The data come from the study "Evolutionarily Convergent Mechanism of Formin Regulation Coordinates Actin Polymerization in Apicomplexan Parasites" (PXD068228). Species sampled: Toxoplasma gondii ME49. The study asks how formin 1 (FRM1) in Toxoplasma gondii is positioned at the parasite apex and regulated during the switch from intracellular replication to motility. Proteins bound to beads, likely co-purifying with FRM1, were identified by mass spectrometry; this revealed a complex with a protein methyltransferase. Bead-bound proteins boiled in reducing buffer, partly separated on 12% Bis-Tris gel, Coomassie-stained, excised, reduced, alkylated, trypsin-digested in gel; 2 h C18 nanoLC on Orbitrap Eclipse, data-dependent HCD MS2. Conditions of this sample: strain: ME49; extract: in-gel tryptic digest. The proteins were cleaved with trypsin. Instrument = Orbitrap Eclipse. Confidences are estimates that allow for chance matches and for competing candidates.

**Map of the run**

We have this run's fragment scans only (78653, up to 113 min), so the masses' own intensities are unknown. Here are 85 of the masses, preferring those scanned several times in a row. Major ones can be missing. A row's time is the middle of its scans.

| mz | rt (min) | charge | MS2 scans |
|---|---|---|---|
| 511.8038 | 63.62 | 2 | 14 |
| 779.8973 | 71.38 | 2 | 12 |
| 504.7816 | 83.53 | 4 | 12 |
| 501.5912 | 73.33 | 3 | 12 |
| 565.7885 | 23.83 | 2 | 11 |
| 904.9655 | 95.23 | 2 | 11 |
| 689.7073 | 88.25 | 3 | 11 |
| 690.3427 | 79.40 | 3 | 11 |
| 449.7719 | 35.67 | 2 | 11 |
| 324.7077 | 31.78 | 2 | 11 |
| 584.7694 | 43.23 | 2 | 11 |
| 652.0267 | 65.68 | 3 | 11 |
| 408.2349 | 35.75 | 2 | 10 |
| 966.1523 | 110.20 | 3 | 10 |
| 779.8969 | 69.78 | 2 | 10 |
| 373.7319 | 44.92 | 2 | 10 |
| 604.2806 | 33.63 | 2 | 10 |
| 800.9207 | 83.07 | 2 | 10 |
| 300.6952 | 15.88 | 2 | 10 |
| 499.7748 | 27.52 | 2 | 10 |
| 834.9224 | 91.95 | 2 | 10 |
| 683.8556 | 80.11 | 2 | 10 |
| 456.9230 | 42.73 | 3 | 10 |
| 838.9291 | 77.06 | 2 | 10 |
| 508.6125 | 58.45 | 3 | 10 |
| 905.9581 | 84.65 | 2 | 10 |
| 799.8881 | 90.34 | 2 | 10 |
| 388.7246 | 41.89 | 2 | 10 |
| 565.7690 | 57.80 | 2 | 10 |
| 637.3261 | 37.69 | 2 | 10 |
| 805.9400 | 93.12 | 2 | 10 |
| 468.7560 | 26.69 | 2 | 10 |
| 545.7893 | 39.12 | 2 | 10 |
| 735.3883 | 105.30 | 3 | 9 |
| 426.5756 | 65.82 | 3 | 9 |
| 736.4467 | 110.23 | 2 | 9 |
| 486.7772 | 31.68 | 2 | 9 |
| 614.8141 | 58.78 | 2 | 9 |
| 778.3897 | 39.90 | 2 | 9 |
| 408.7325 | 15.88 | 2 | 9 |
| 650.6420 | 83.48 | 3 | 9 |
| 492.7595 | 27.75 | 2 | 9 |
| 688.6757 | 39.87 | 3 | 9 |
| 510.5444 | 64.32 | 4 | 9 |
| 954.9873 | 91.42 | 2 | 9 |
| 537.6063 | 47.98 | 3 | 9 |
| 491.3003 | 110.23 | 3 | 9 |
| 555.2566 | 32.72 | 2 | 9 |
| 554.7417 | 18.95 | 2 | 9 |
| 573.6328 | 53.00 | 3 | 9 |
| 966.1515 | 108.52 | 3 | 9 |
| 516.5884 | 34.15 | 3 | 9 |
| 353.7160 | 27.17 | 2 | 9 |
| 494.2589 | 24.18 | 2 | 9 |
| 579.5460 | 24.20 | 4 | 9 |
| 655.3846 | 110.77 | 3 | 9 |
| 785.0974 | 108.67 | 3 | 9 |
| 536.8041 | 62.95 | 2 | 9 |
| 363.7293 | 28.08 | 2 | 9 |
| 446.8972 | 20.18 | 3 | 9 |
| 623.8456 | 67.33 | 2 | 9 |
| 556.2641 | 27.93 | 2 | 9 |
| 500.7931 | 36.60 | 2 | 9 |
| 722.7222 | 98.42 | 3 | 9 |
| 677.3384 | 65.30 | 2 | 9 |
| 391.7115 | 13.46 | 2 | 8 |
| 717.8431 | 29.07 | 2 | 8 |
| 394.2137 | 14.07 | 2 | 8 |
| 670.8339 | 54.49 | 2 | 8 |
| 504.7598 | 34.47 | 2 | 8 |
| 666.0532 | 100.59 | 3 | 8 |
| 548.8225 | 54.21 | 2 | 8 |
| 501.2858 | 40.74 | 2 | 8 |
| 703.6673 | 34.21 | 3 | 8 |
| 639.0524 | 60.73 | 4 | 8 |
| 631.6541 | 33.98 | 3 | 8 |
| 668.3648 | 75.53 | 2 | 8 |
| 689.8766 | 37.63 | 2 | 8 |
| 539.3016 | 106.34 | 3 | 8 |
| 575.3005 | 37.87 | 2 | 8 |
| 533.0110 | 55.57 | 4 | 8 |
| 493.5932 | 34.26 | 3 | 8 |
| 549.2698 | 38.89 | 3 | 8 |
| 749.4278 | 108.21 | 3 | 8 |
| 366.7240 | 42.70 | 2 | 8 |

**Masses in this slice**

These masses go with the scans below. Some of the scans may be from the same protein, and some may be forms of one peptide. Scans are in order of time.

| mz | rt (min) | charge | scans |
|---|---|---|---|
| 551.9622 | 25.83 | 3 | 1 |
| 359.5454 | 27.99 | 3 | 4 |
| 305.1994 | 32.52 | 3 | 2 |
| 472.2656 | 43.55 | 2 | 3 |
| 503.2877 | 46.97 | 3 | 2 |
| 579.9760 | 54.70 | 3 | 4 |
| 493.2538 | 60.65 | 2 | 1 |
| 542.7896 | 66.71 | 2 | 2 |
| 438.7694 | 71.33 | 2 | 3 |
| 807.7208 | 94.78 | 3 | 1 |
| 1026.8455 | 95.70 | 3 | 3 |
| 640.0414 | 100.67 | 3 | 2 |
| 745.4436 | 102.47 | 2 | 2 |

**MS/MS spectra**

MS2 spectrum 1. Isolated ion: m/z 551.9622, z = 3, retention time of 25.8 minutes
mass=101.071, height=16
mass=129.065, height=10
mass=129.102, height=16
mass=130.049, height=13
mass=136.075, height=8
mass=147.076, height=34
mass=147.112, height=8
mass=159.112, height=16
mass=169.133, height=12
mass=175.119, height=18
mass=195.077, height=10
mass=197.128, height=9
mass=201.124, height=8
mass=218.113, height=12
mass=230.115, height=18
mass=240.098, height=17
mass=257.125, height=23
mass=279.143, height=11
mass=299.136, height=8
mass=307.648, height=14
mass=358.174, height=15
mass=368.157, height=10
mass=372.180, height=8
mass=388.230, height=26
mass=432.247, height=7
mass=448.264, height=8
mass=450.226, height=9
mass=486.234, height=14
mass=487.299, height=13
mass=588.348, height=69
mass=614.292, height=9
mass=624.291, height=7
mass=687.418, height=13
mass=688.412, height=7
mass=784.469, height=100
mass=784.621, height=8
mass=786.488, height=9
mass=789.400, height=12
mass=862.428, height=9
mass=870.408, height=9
Labelled peaks:
175.119	y1
388.230	y4
487.299	y5
588.348	y6
687.418	y7
784.469	y8
230.115	b2
358.174	b3
486.234	b4
614.292	b5
870.408	b7
169.133	PV-CO internal
197.128	PV internal
201.124	VT internal
257.125	QQ internal
101.071	Q immonium
Possible identities:
1. TQQQQQQPVTVGGVR - 0.99

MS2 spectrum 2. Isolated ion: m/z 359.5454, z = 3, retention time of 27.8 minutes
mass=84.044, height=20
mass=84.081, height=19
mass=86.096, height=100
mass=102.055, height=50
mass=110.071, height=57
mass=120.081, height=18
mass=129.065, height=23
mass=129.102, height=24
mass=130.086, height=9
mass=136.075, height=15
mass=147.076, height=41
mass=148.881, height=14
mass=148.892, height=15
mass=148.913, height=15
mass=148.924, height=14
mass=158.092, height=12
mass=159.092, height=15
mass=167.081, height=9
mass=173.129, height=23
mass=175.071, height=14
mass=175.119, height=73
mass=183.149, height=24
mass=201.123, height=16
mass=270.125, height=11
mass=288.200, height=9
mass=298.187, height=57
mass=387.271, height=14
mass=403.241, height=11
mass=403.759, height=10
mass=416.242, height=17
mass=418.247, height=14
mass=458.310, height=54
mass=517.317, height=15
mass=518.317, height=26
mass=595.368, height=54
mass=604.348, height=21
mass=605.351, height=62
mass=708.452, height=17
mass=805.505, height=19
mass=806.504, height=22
Labelled peaks:
175.119	y1
288.200	y2
387.271	y3
458.310	y4
595.368	y5
298.187	y5 2+
708.452	y6
805.505	y7
175.071	b2
158.092	y1-NH3
147.076	a2
86.096	L/I immonium
110.071	H immonium
Possible identities:
1. SSPPIHAVLR - 0.99

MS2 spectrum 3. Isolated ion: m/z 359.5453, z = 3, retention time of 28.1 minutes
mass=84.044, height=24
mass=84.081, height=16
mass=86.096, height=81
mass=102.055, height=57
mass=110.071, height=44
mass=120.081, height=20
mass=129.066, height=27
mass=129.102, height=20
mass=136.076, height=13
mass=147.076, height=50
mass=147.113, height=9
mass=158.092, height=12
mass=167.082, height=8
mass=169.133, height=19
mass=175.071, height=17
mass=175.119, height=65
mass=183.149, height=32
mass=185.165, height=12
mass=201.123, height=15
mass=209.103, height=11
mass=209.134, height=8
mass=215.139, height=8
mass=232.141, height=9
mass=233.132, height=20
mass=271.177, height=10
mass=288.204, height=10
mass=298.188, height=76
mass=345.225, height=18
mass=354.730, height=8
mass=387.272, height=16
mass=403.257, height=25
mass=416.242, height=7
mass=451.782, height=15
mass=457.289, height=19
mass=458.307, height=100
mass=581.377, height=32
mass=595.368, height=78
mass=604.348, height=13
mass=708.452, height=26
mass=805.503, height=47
The same precursor as scan 2 and at about the same time. The peaks in common include that scan's y1, y2, y3, y4, y5, y5 2+, y6 and y7.
Labelled peaks:
175.119	y1
288.204	y2
387.272	y3
458.307	y4
595.368	y5
298.188	y5 2+
708.452	y6
354.730	y6 2+
805.503	y7
403.257	y7 2+
451.782	y8 2+
175.071	b2
158.092	y1-NH3
271.177	y2-NH3
147.076	a2
209.103	HA internal
86.096	L/I immonium
110.071	H immonium
Possible identities:
1. SSPPIHAVLR - 0.99

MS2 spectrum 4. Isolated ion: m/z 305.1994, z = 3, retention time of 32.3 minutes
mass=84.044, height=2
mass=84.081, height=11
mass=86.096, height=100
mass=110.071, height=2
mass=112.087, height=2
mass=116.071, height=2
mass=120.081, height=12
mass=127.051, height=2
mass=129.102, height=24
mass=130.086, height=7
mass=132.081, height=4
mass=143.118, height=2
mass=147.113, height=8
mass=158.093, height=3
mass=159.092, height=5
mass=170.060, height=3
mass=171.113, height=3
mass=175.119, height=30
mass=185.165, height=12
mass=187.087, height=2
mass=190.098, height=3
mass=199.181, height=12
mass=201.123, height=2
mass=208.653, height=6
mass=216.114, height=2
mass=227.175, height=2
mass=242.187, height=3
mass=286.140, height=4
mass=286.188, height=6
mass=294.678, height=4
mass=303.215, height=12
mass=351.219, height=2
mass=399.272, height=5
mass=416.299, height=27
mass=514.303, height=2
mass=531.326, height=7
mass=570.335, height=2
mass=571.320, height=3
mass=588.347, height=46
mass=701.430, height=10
Labelled peaks:
175.119	y1
303.215	y2
416.299	y3
208.653	y3 2+
531.326	y4
588.347	y5
294.678	y5 2+
701.430	y6
351.219	y6 2+
158.093	y1-NH3
286.188	y2-NH3
399.272	y3-NH3
514.303	y4-NH3
570.335	y5-H2O
571.320	y5-NH3
185.165	a2
143.118	LG-CO internal
171.113	LG internal
199.181	LL-CO internal
227.175	LL internal
242.187	LK internal
286.140	LGD internal
84.081	K-NH3 immonium
86.096	L/I immonium
112.087	R-NH3 immonium
Possible identities:
1. VLLGDLKR - 0.99

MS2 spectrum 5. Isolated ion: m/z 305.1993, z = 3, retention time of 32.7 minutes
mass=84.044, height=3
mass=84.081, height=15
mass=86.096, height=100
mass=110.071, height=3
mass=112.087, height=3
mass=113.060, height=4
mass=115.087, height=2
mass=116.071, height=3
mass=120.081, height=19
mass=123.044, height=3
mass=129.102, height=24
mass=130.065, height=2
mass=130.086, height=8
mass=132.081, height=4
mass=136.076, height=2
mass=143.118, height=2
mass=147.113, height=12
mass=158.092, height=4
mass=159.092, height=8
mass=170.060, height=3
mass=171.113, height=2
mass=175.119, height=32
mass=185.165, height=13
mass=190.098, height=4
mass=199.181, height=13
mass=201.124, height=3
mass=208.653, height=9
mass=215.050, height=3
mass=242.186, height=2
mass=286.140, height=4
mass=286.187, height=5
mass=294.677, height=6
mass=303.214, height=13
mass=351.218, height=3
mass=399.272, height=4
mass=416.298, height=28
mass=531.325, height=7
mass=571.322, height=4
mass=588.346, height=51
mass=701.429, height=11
The same precursor as scan 4 and at about the same time. Shared peaks include that scan's y2, y3, y3 2+, y4, y5, y5 2+, y6 and y6 2+.
Labelled peaks:
175.119	y1
303.214	y2
416.298	y3
208.653	y3 2+
531.325	y4
588.346	y5
294.677	y5 2+
701.429	y6
351.218	y6 2+
158.092	y1-NH3
286.187	y2-NH3
399.272	y3-NH3
571.322	y5-NH3
185.165	a2
143.118	LG-CO internal
171.113	LG internal
242.186	LK internal
286.140	LGD internal
84.081	K-NH3 immonium
86.096	L/I immonium
112.087	R-NH3 immonium
Possible identities:
1. VLLGDLKR - 0.99

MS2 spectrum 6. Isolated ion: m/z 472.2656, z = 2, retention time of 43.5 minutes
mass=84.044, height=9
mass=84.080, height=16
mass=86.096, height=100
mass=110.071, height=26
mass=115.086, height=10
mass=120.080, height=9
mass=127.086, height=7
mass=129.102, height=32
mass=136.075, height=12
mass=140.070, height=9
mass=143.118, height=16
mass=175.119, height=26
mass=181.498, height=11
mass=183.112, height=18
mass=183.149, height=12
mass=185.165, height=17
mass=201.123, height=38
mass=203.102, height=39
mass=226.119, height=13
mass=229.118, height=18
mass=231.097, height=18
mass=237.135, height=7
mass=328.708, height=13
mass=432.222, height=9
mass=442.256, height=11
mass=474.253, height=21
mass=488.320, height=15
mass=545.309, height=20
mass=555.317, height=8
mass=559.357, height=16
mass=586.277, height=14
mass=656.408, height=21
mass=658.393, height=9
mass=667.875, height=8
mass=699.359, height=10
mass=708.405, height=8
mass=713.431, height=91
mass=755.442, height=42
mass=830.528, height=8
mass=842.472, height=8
Labelled peaks:
175.119	y1
488.320	y4
559.357	y5
656.408	y6
328.708	y6 2+
713.431	y7
842.472	y8
231.097	b2
203.102	a2
183.112	SL-H2O internal
201.123	SL internal
226.119	GPA internal
84.044	E-H2O immonium
86.096	L/I immonium
Possible identities:
1. TEGPASLLR - 0.99

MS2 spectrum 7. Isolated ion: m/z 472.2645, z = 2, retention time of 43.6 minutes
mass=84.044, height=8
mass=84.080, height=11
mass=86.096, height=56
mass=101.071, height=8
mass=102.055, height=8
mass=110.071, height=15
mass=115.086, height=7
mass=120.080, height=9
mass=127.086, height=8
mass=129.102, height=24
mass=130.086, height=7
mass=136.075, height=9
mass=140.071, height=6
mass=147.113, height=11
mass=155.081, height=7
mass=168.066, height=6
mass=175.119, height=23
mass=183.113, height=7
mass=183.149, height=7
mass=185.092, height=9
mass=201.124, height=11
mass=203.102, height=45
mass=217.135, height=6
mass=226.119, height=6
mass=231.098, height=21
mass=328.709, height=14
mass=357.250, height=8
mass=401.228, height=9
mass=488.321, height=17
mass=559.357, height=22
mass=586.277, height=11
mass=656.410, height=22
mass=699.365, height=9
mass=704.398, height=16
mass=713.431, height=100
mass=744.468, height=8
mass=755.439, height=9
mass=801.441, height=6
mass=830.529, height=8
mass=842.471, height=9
The same precursor as scan 6 and at about the same time. Recurring here: that scan's b2, y1, y4, y5, y6, y6 2+, y7 and y8.
Labelled peaks:
175.119	y1
488.321	y4
559.357	y5
656.410	y6
328.709	y6 2+
713.431	y7
842.471	y8
231.098	b2
203.102	a2
127.086	GP-CO internal
155.081	GP internal
183.113	SL-H2O internal
201.124	SL internal
226.119	GPA internal
84.044	E-H2O immonium
86.096	L/I immonium
102.055	E immonium
Possible identities:
1. TEGPASLLR - 0.99

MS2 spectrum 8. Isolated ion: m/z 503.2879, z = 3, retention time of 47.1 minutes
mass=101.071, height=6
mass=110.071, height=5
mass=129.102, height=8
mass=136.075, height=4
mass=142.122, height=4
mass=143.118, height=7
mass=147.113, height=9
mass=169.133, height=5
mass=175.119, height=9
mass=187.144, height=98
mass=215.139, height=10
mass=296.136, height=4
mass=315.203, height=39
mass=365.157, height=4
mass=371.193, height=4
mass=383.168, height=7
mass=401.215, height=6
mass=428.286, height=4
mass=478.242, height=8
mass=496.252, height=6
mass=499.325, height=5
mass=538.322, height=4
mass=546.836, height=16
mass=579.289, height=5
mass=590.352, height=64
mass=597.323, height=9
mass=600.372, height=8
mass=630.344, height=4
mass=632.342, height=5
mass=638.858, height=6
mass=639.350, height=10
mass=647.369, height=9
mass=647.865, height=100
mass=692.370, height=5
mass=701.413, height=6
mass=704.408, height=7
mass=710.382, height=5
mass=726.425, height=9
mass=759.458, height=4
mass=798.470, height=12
Labelled peaks:
147.113	y1
315.203	y3
428.286	y4
499.325	y5
600.372	y6
701.413	y7
798.470	y8
647.369	y13 2+
215.139	b2
710.382	b7
597.323	b12 2+
129.102	y1-H2O
579.289	b6-H2O
692.370	b7-H2O
187.144	a2
296.136	GTH internal
371.193	PTTA internal
383.168	GTHS internal
110.071	H immonium
Possible identities:
1. TLGTHSLPTTALPAK - 0.99

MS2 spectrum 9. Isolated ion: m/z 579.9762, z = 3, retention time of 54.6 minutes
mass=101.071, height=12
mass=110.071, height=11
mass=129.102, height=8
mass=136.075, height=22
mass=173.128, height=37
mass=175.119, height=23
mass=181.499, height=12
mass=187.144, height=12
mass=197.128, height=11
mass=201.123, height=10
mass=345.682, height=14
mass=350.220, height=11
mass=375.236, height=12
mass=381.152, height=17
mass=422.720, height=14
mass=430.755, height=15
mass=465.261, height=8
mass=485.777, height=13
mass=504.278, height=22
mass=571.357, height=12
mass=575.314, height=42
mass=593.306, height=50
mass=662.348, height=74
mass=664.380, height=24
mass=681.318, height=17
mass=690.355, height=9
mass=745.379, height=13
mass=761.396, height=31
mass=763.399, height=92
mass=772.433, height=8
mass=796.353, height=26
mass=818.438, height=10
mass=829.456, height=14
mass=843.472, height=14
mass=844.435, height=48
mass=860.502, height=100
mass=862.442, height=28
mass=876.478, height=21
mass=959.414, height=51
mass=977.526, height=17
Labelled peaks:
175.119	y1
375.236	y3
504.278	y4
575.314	y5
662.348	y6
763.399	y7
876.478	y8
977.526	y9
350.220	b3
593.306	b6
690.355	b7
345.682	b7 2+
761.396	b8
862.442	b9
745.379	y7-H2O
844.435	b9-H2O
422.720	b9-H2O 2+
173.128	LS-CO internal
201.123	LS internal
381.152	HGAD internal
110.071	H immonium
Possible identities:
1. VLHGADPATLTSAELSR - 0.99

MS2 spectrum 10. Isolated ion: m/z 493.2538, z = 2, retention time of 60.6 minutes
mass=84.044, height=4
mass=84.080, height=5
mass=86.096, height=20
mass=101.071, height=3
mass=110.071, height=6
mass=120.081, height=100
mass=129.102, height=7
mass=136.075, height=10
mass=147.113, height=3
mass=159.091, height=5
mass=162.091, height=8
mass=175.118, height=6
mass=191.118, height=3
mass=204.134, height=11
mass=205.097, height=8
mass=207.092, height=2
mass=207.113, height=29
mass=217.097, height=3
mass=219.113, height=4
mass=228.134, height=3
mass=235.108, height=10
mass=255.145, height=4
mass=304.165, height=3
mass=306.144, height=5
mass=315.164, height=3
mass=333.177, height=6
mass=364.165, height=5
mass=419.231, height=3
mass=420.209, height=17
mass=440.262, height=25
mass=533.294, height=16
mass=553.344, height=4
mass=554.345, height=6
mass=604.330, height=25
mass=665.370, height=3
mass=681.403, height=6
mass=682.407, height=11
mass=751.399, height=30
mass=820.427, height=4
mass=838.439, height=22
Labelled peaks:
147.113	y1
204.134	y2
333.177	y3
420.209	y4
533.294	y5
604.330	y6
751.399	y7
235.108	b2
129.102	y1-H2O
315.164	y3-H2O
820.427	y8-H2O
217.097	b2-H2O
364.165	b3-H2O
207.113	a2
191.118	FA-CO internal
219.113	FA internal
306.144	SFA internal
419.231	SFAL internal
84.044	E-H2O immonium
84.080	K-NH3 immonium
86.096	L/I immonium
120.081	F immonium
Possible identities:
1. FSFALSEGK - 0.99
Looks chimeric with: FGVQIPAPR, charge 2, m/z 492.78; its peaks: y1 175.118, b2 205.097, b3 304.165, y4 440.262, y5 553.344, y6 681.403

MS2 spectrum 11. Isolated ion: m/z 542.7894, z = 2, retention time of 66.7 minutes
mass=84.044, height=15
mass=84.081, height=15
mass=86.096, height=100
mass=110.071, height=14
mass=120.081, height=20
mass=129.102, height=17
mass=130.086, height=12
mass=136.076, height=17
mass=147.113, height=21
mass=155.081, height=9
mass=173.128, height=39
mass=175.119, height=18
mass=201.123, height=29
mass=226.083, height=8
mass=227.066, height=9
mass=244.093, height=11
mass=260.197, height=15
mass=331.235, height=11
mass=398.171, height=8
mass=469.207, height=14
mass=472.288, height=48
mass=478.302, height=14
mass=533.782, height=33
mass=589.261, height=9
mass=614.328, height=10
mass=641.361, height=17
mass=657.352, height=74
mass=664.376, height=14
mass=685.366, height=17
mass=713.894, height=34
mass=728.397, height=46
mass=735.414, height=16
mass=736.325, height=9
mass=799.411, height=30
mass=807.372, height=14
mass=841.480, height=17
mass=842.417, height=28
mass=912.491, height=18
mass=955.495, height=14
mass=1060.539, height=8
Labelled peaks:
147.113	y1
260.197	y2
331.235	y3
478.302	y4
641.361	y5
728.397	y6
841.480	y7
244.093	b2
129.102	y1-H2O
130.086	y1-NH3
226.083	b2-H2O
227.066	b2-NH3
589.261	b5-H2O
736.325	b6-H2O
807.372	b7-H2O
533.782	p-H2O 2+
173.128	IS-CO internal
201.123	IS internal
398.171	SYF internal
469.207	SYFA internal
84.044	Q-NH3 immonium
84.081	K-NH3 immonium
86.096	L/I immonium
120.081	F immonium
136.076	Y immonium
Possible identities:
1. QDISYFALK - 0.99

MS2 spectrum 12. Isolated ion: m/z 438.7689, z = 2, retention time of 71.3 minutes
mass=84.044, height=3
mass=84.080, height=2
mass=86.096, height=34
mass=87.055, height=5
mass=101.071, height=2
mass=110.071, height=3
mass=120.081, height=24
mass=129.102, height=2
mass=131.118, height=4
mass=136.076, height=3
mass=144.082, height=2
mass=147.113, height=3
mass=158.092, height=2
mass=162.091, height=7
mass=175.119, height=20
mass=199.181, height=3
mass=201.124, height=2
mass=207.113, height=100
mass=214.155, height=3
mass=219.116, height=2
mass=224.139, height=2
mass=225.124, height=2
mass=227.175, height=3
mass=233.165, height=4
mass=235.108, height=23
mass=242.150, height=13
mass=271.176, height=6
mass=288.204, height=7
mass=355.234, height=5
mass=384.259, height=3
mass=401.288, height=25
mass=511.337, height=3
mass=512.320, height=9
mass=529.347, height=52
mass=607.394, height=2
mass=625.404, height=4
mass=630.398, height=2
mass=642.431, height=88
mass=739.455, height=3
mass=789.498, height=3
Labelled peaks:
175.119	y1
288.204	y2
401.288	y3
529.347	y4
642.431	y5
789.498	y6
235.108	b2
158.092	y1-NH3
271.176	y2-NH3
384.259	y3-NH3
511.337	y4-H2O
512.320	y4-NH3
625.404	y5-NH3
207.113	a2
199.181	II-CO internal
214.155	LQ-CO internal
227.175	II internal
242.150	LQ internal
355.234	LQI internal
84.044	Q-NH3 immonium
86.096	L/I immonium
101.071	Q immonium
120.081	F immonium
Possible identities:
1. SFLQIIR - 0.99

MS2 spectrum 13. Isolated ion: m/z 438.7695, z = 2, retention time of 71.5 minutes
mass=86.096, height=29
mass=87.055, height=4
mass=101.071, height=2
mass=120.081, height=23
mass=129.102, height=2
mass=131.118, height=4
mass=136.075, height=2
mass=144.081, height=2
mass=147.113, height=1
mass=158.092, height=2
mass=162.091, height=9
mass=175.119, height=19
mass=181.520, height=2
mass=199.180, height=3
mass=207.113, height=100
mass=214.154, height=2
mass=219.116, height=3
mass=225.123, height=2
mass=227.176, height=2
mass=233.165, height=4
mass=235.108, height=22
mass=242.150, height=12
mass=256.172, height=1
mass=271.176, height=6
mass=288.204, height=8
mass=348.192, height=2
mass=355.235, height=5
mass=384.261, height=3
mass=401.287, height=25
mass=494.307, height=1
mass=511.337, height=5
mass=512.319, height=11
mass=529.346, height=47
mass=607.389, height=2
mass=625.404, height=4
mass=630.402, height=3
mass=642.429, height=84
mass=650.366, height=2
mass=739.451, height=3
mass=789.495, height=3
The same precursor as scan 12 and at about the same time. The peaks in common include scan 12's b2, y1, y2, y3, y4, y5 and y6.
Labelled peaks:
175.119	y1
288.204	y2
401.287	y3
529.346	y4
642.429	y5
789.495	y6
235.108	b2
348.192	b3
158.092	y1-NH3
271.176	y2-NH3
384.261	y3-NH3
511.337	y4-H2O
512.319	y4-NH3
625.404	y5-NH3
207.113	a2
199.180	II-CO internal
214.154	LQ-CO internal
227.176	II internal
242.150	LQ internal
355.235	LQI internal
86.096	L/I immonium
101.071	Q immonium
120.081	F immonium
Possible identities:
1. SFLQIIR - 0.99

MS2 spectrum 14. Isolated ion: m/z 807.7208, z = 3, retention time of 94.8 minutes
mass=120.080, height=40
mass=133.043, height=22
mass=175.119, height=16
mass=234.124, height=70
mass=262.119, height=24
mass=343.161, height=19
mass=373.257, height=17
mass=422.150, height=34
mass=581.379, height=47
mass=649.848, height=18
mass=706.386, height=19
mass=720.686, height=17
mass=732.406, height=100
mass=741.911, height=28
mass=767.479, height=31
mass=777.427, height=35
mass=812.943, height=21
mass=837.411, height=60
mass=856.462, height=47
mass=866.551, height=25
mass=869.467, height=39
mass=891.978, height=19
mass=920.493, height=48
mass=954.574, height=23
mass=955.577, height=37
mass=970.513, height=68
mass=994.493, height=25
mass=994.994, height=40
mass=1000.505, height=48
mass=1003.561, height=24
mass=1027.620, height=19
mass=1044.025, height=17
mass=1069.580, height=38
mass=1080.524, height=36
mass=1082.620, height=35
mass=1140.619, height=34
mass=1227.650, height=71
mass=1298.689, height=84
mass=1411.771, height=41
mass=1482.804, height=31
Labelled peaks:
175.119	y1
373.257	y3
732.406	y6
869.467	y7
970.513	y8
1069.580	y9
1140.619	y10
1227.650	y11
1298.689	y12
649.848	y12 2+
1411.771	y13
706.386	y13 2+
1482.804	y14
741.911	y14 2+
777.427	y15 2+
812.943	y16 2+
856.462	y17 2+
891.978	y18 2+
920.493	y19 2+
1000.505	y20 2+
1080.524	y21 2+
720.686	y21 3+
262.119	b2
422.150	b3
234.124	a2
120.080	F immonium
133.043	C(cam) immonium
Possible identities:
1. NFC[Carbamidomethyl]C[Carbamidomethyl]GASAAALASAVTHPFDVVR - 0.99

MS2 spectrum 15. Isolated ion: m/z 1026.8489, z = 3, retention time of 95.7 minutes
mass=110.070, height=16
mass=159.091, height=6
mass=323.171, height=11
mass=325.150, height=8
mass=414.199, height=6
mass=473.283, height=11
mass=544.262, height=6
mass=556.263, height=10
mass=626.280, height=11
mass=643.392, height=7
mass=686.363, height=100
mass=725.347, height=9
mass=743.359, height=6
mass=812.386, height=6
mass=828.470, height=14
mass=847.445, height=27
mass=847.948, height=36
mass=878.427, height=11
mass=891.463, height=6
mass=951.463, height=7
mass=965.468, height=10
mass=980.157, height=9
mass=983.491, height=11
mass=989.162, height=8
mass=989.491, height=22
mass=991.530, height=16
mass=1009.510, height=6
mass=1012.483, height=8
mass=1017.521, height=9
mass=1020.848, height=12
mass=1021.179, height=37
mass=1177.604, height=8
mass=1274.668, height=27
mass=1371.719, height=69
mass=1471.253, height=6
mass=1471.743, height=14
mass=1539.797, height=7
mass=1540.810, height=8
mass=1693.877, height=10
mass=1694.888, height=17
Labelled peaks:
473.283	y5
643.392	y7
828.470	y9
991.530	y10
1177.604	y11
1274.668	y12
1371.719	y13
686.363	y13 2+
1539.797	y15
1693.877	y17
847.445	y17 2+
414.199	b4
743.359	b7
325.150	b3-H2O
626.280	b6-H2O
725.347	b7-H2O
812.386	b8-H2O
1020.848	p-H2O 3+
1021.179	p-NH3 3+
323.171	PGPA internal
556.263	PIEES internal
159.091	W immonium
847.948	y17 2+ 13C
1540.810	y15 13C
1694.888	y17 13C
Possible identities:
1. EVNAETVSPIEESPGPAPPWYNAAVGAVAR - 0.90

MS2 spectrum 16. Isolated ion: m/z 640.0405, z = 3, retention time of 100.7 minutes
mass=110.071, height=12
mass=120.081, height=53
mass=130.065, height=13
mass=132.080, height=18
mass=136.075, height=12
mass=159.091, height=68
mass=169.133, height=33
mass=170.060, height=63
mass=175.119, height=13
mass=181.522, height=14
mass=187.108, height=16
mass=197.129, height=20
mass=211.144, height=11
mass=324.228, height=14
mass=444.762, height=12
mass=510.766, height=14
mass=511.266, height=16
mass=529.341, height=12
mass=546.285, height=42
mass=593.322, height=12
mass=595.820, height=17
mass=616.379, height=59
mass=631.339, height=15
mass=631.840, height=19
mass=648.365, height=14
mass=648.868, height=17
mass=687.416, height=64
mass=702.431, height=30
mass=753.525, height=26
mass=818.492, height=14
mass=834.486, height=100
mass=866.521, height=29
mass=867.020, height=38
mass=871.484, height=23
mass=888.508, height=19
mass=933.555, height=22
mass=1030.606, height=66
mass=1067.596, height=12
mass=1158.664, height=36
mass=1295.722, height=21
Labelled peaks:
175.119	y1
529.341	y4
616.379	y5
687.416	y6
834.486	y7
933.555	y8
1030.606	y9
1158.664	y11
1295.722	y12
648.365	y12 2+
866.521	y16 2+
888.508	b8
444.762	b8 2+
169.133	PV-CO internal
197.129	PV internal
211.144	PI internal
324.228	PIL internal
110.071	H immonium
120.081	F immonium
159.091	W immonium
648.868	y12 2+ 13C
867.020	y16 2+ 13C
Possible identities:
1. WPILLHGAPVFASQILR - 0.99

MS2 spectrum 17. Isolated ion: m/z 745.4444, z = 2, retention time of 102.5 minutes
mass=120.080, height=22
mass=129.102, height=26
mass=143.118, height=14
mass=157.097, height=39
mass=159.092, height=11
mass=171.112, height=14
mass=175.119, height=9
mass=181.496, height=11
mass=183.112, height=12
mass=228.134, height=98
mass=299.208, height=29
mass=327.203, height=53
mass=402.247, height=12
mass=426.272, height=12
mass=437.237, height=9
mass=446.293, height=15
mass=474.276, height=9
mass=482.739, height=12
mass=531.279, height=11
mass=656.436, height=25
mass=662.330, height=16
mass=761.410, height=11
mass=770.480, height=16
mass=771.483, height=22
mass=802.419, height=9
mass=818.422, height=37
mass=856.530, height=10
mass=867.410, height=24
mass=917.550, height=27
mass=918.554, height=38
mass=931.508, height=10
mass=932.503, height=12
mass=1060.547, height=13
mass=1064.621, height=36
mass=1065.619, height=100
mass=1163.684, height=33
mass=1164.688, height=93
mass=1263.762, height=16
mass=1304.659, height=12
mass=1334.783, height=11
Labelled peaks:
446.293	y4
656.436	y6
770.480	y7
917.550	y8
1064.621	y9
1163.684	y10
157.097	b2
228.134	b3
327.203	b4
426.272	b5
931.508	b9
129.102	a2
299.208	a4
143.118	VA-CO internal
171.112	VA internal
120.080	F immonium
932.503	b9 13C
Possible identities:
1. GVAVVFFNPITVVK - 0.99

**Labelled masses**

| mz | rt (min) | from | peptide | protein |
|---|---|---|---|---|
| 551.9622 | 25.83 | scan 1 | TQQQQQQPVTVGGVR | Mitochondrial carrier superfamily protein (A0A125YWM7) |
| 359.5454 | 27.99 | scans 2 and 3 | SSPPIHAVLR | Mitochondrial carrier superfamily protein (A0A125YWM7) |
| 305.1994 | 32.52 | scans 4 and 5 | VLLGDLKR | Mitochondrial carrier superfamily protein (A0A125YWM7) |
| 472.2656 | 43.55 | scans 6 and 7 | TEGPASLLR | Mitochondrial carrier superfamily protein (A0A125YWM7) |
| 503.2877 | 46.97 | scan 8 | TLGTHSLPTTALPAK | Transmembrane protein (S8GK59) |
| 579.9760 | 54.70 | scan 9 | VLHGADPATLTSAELSR | Transmembrane protein (S8GK59) |
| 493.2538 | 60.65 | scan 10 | FSFALSEGK | Mitochondrial carrier superfamily protein (A0A125YWM7) |
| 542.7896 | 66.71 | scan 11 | QDISYFALK | Mitochondrial carrier superfamily protein (A0A125YWM7) |
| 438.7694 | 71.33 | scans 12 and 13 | SFLQIIR | Transmembrane protein (S8GK59) |
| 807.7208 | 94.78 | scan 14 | NFC[Carbamidomethyl]C[Carbamidomethyl]GASAAALASAVTHPFDVVR | Mitochondrial carrier superfamily protein (A0A125YWM7) |
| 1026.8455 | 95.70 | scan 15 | EVNAETVSPIEESPGPAPPWYNAAVGAVAR | Mitochondrial carrier superfamily protein (A0A125YWM7) |
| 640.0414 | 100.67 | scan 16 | WPILLHGAPVFASQILR | Transmembrane protein (S8GK59) |
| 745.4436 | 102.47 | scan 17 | GVAVVFFNPITVVK | Mitochondrial carrier superfamily protein (A0A125YWM7) |

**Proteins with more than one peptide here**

- Scans 1, 2, 3, 4, 5, 6, 7, 10, 11, 14, 15 and 17: 9 peptides of Mitochondrial carrier superfamily protein (TGME49_293350, A0A125YWM7). These scans cover residues 179-193, 261-269, 371-414, 426-435, 440-448, 482-513 and 604-611 of its 611 residues.
- Scans 8, 9, 12, 13 and 16: 4 peptides of Transmembrane protein (TGME49_321590, S8GK59). These scans cover residues 268-291, 301-317 and 354-368 of its 386 residues.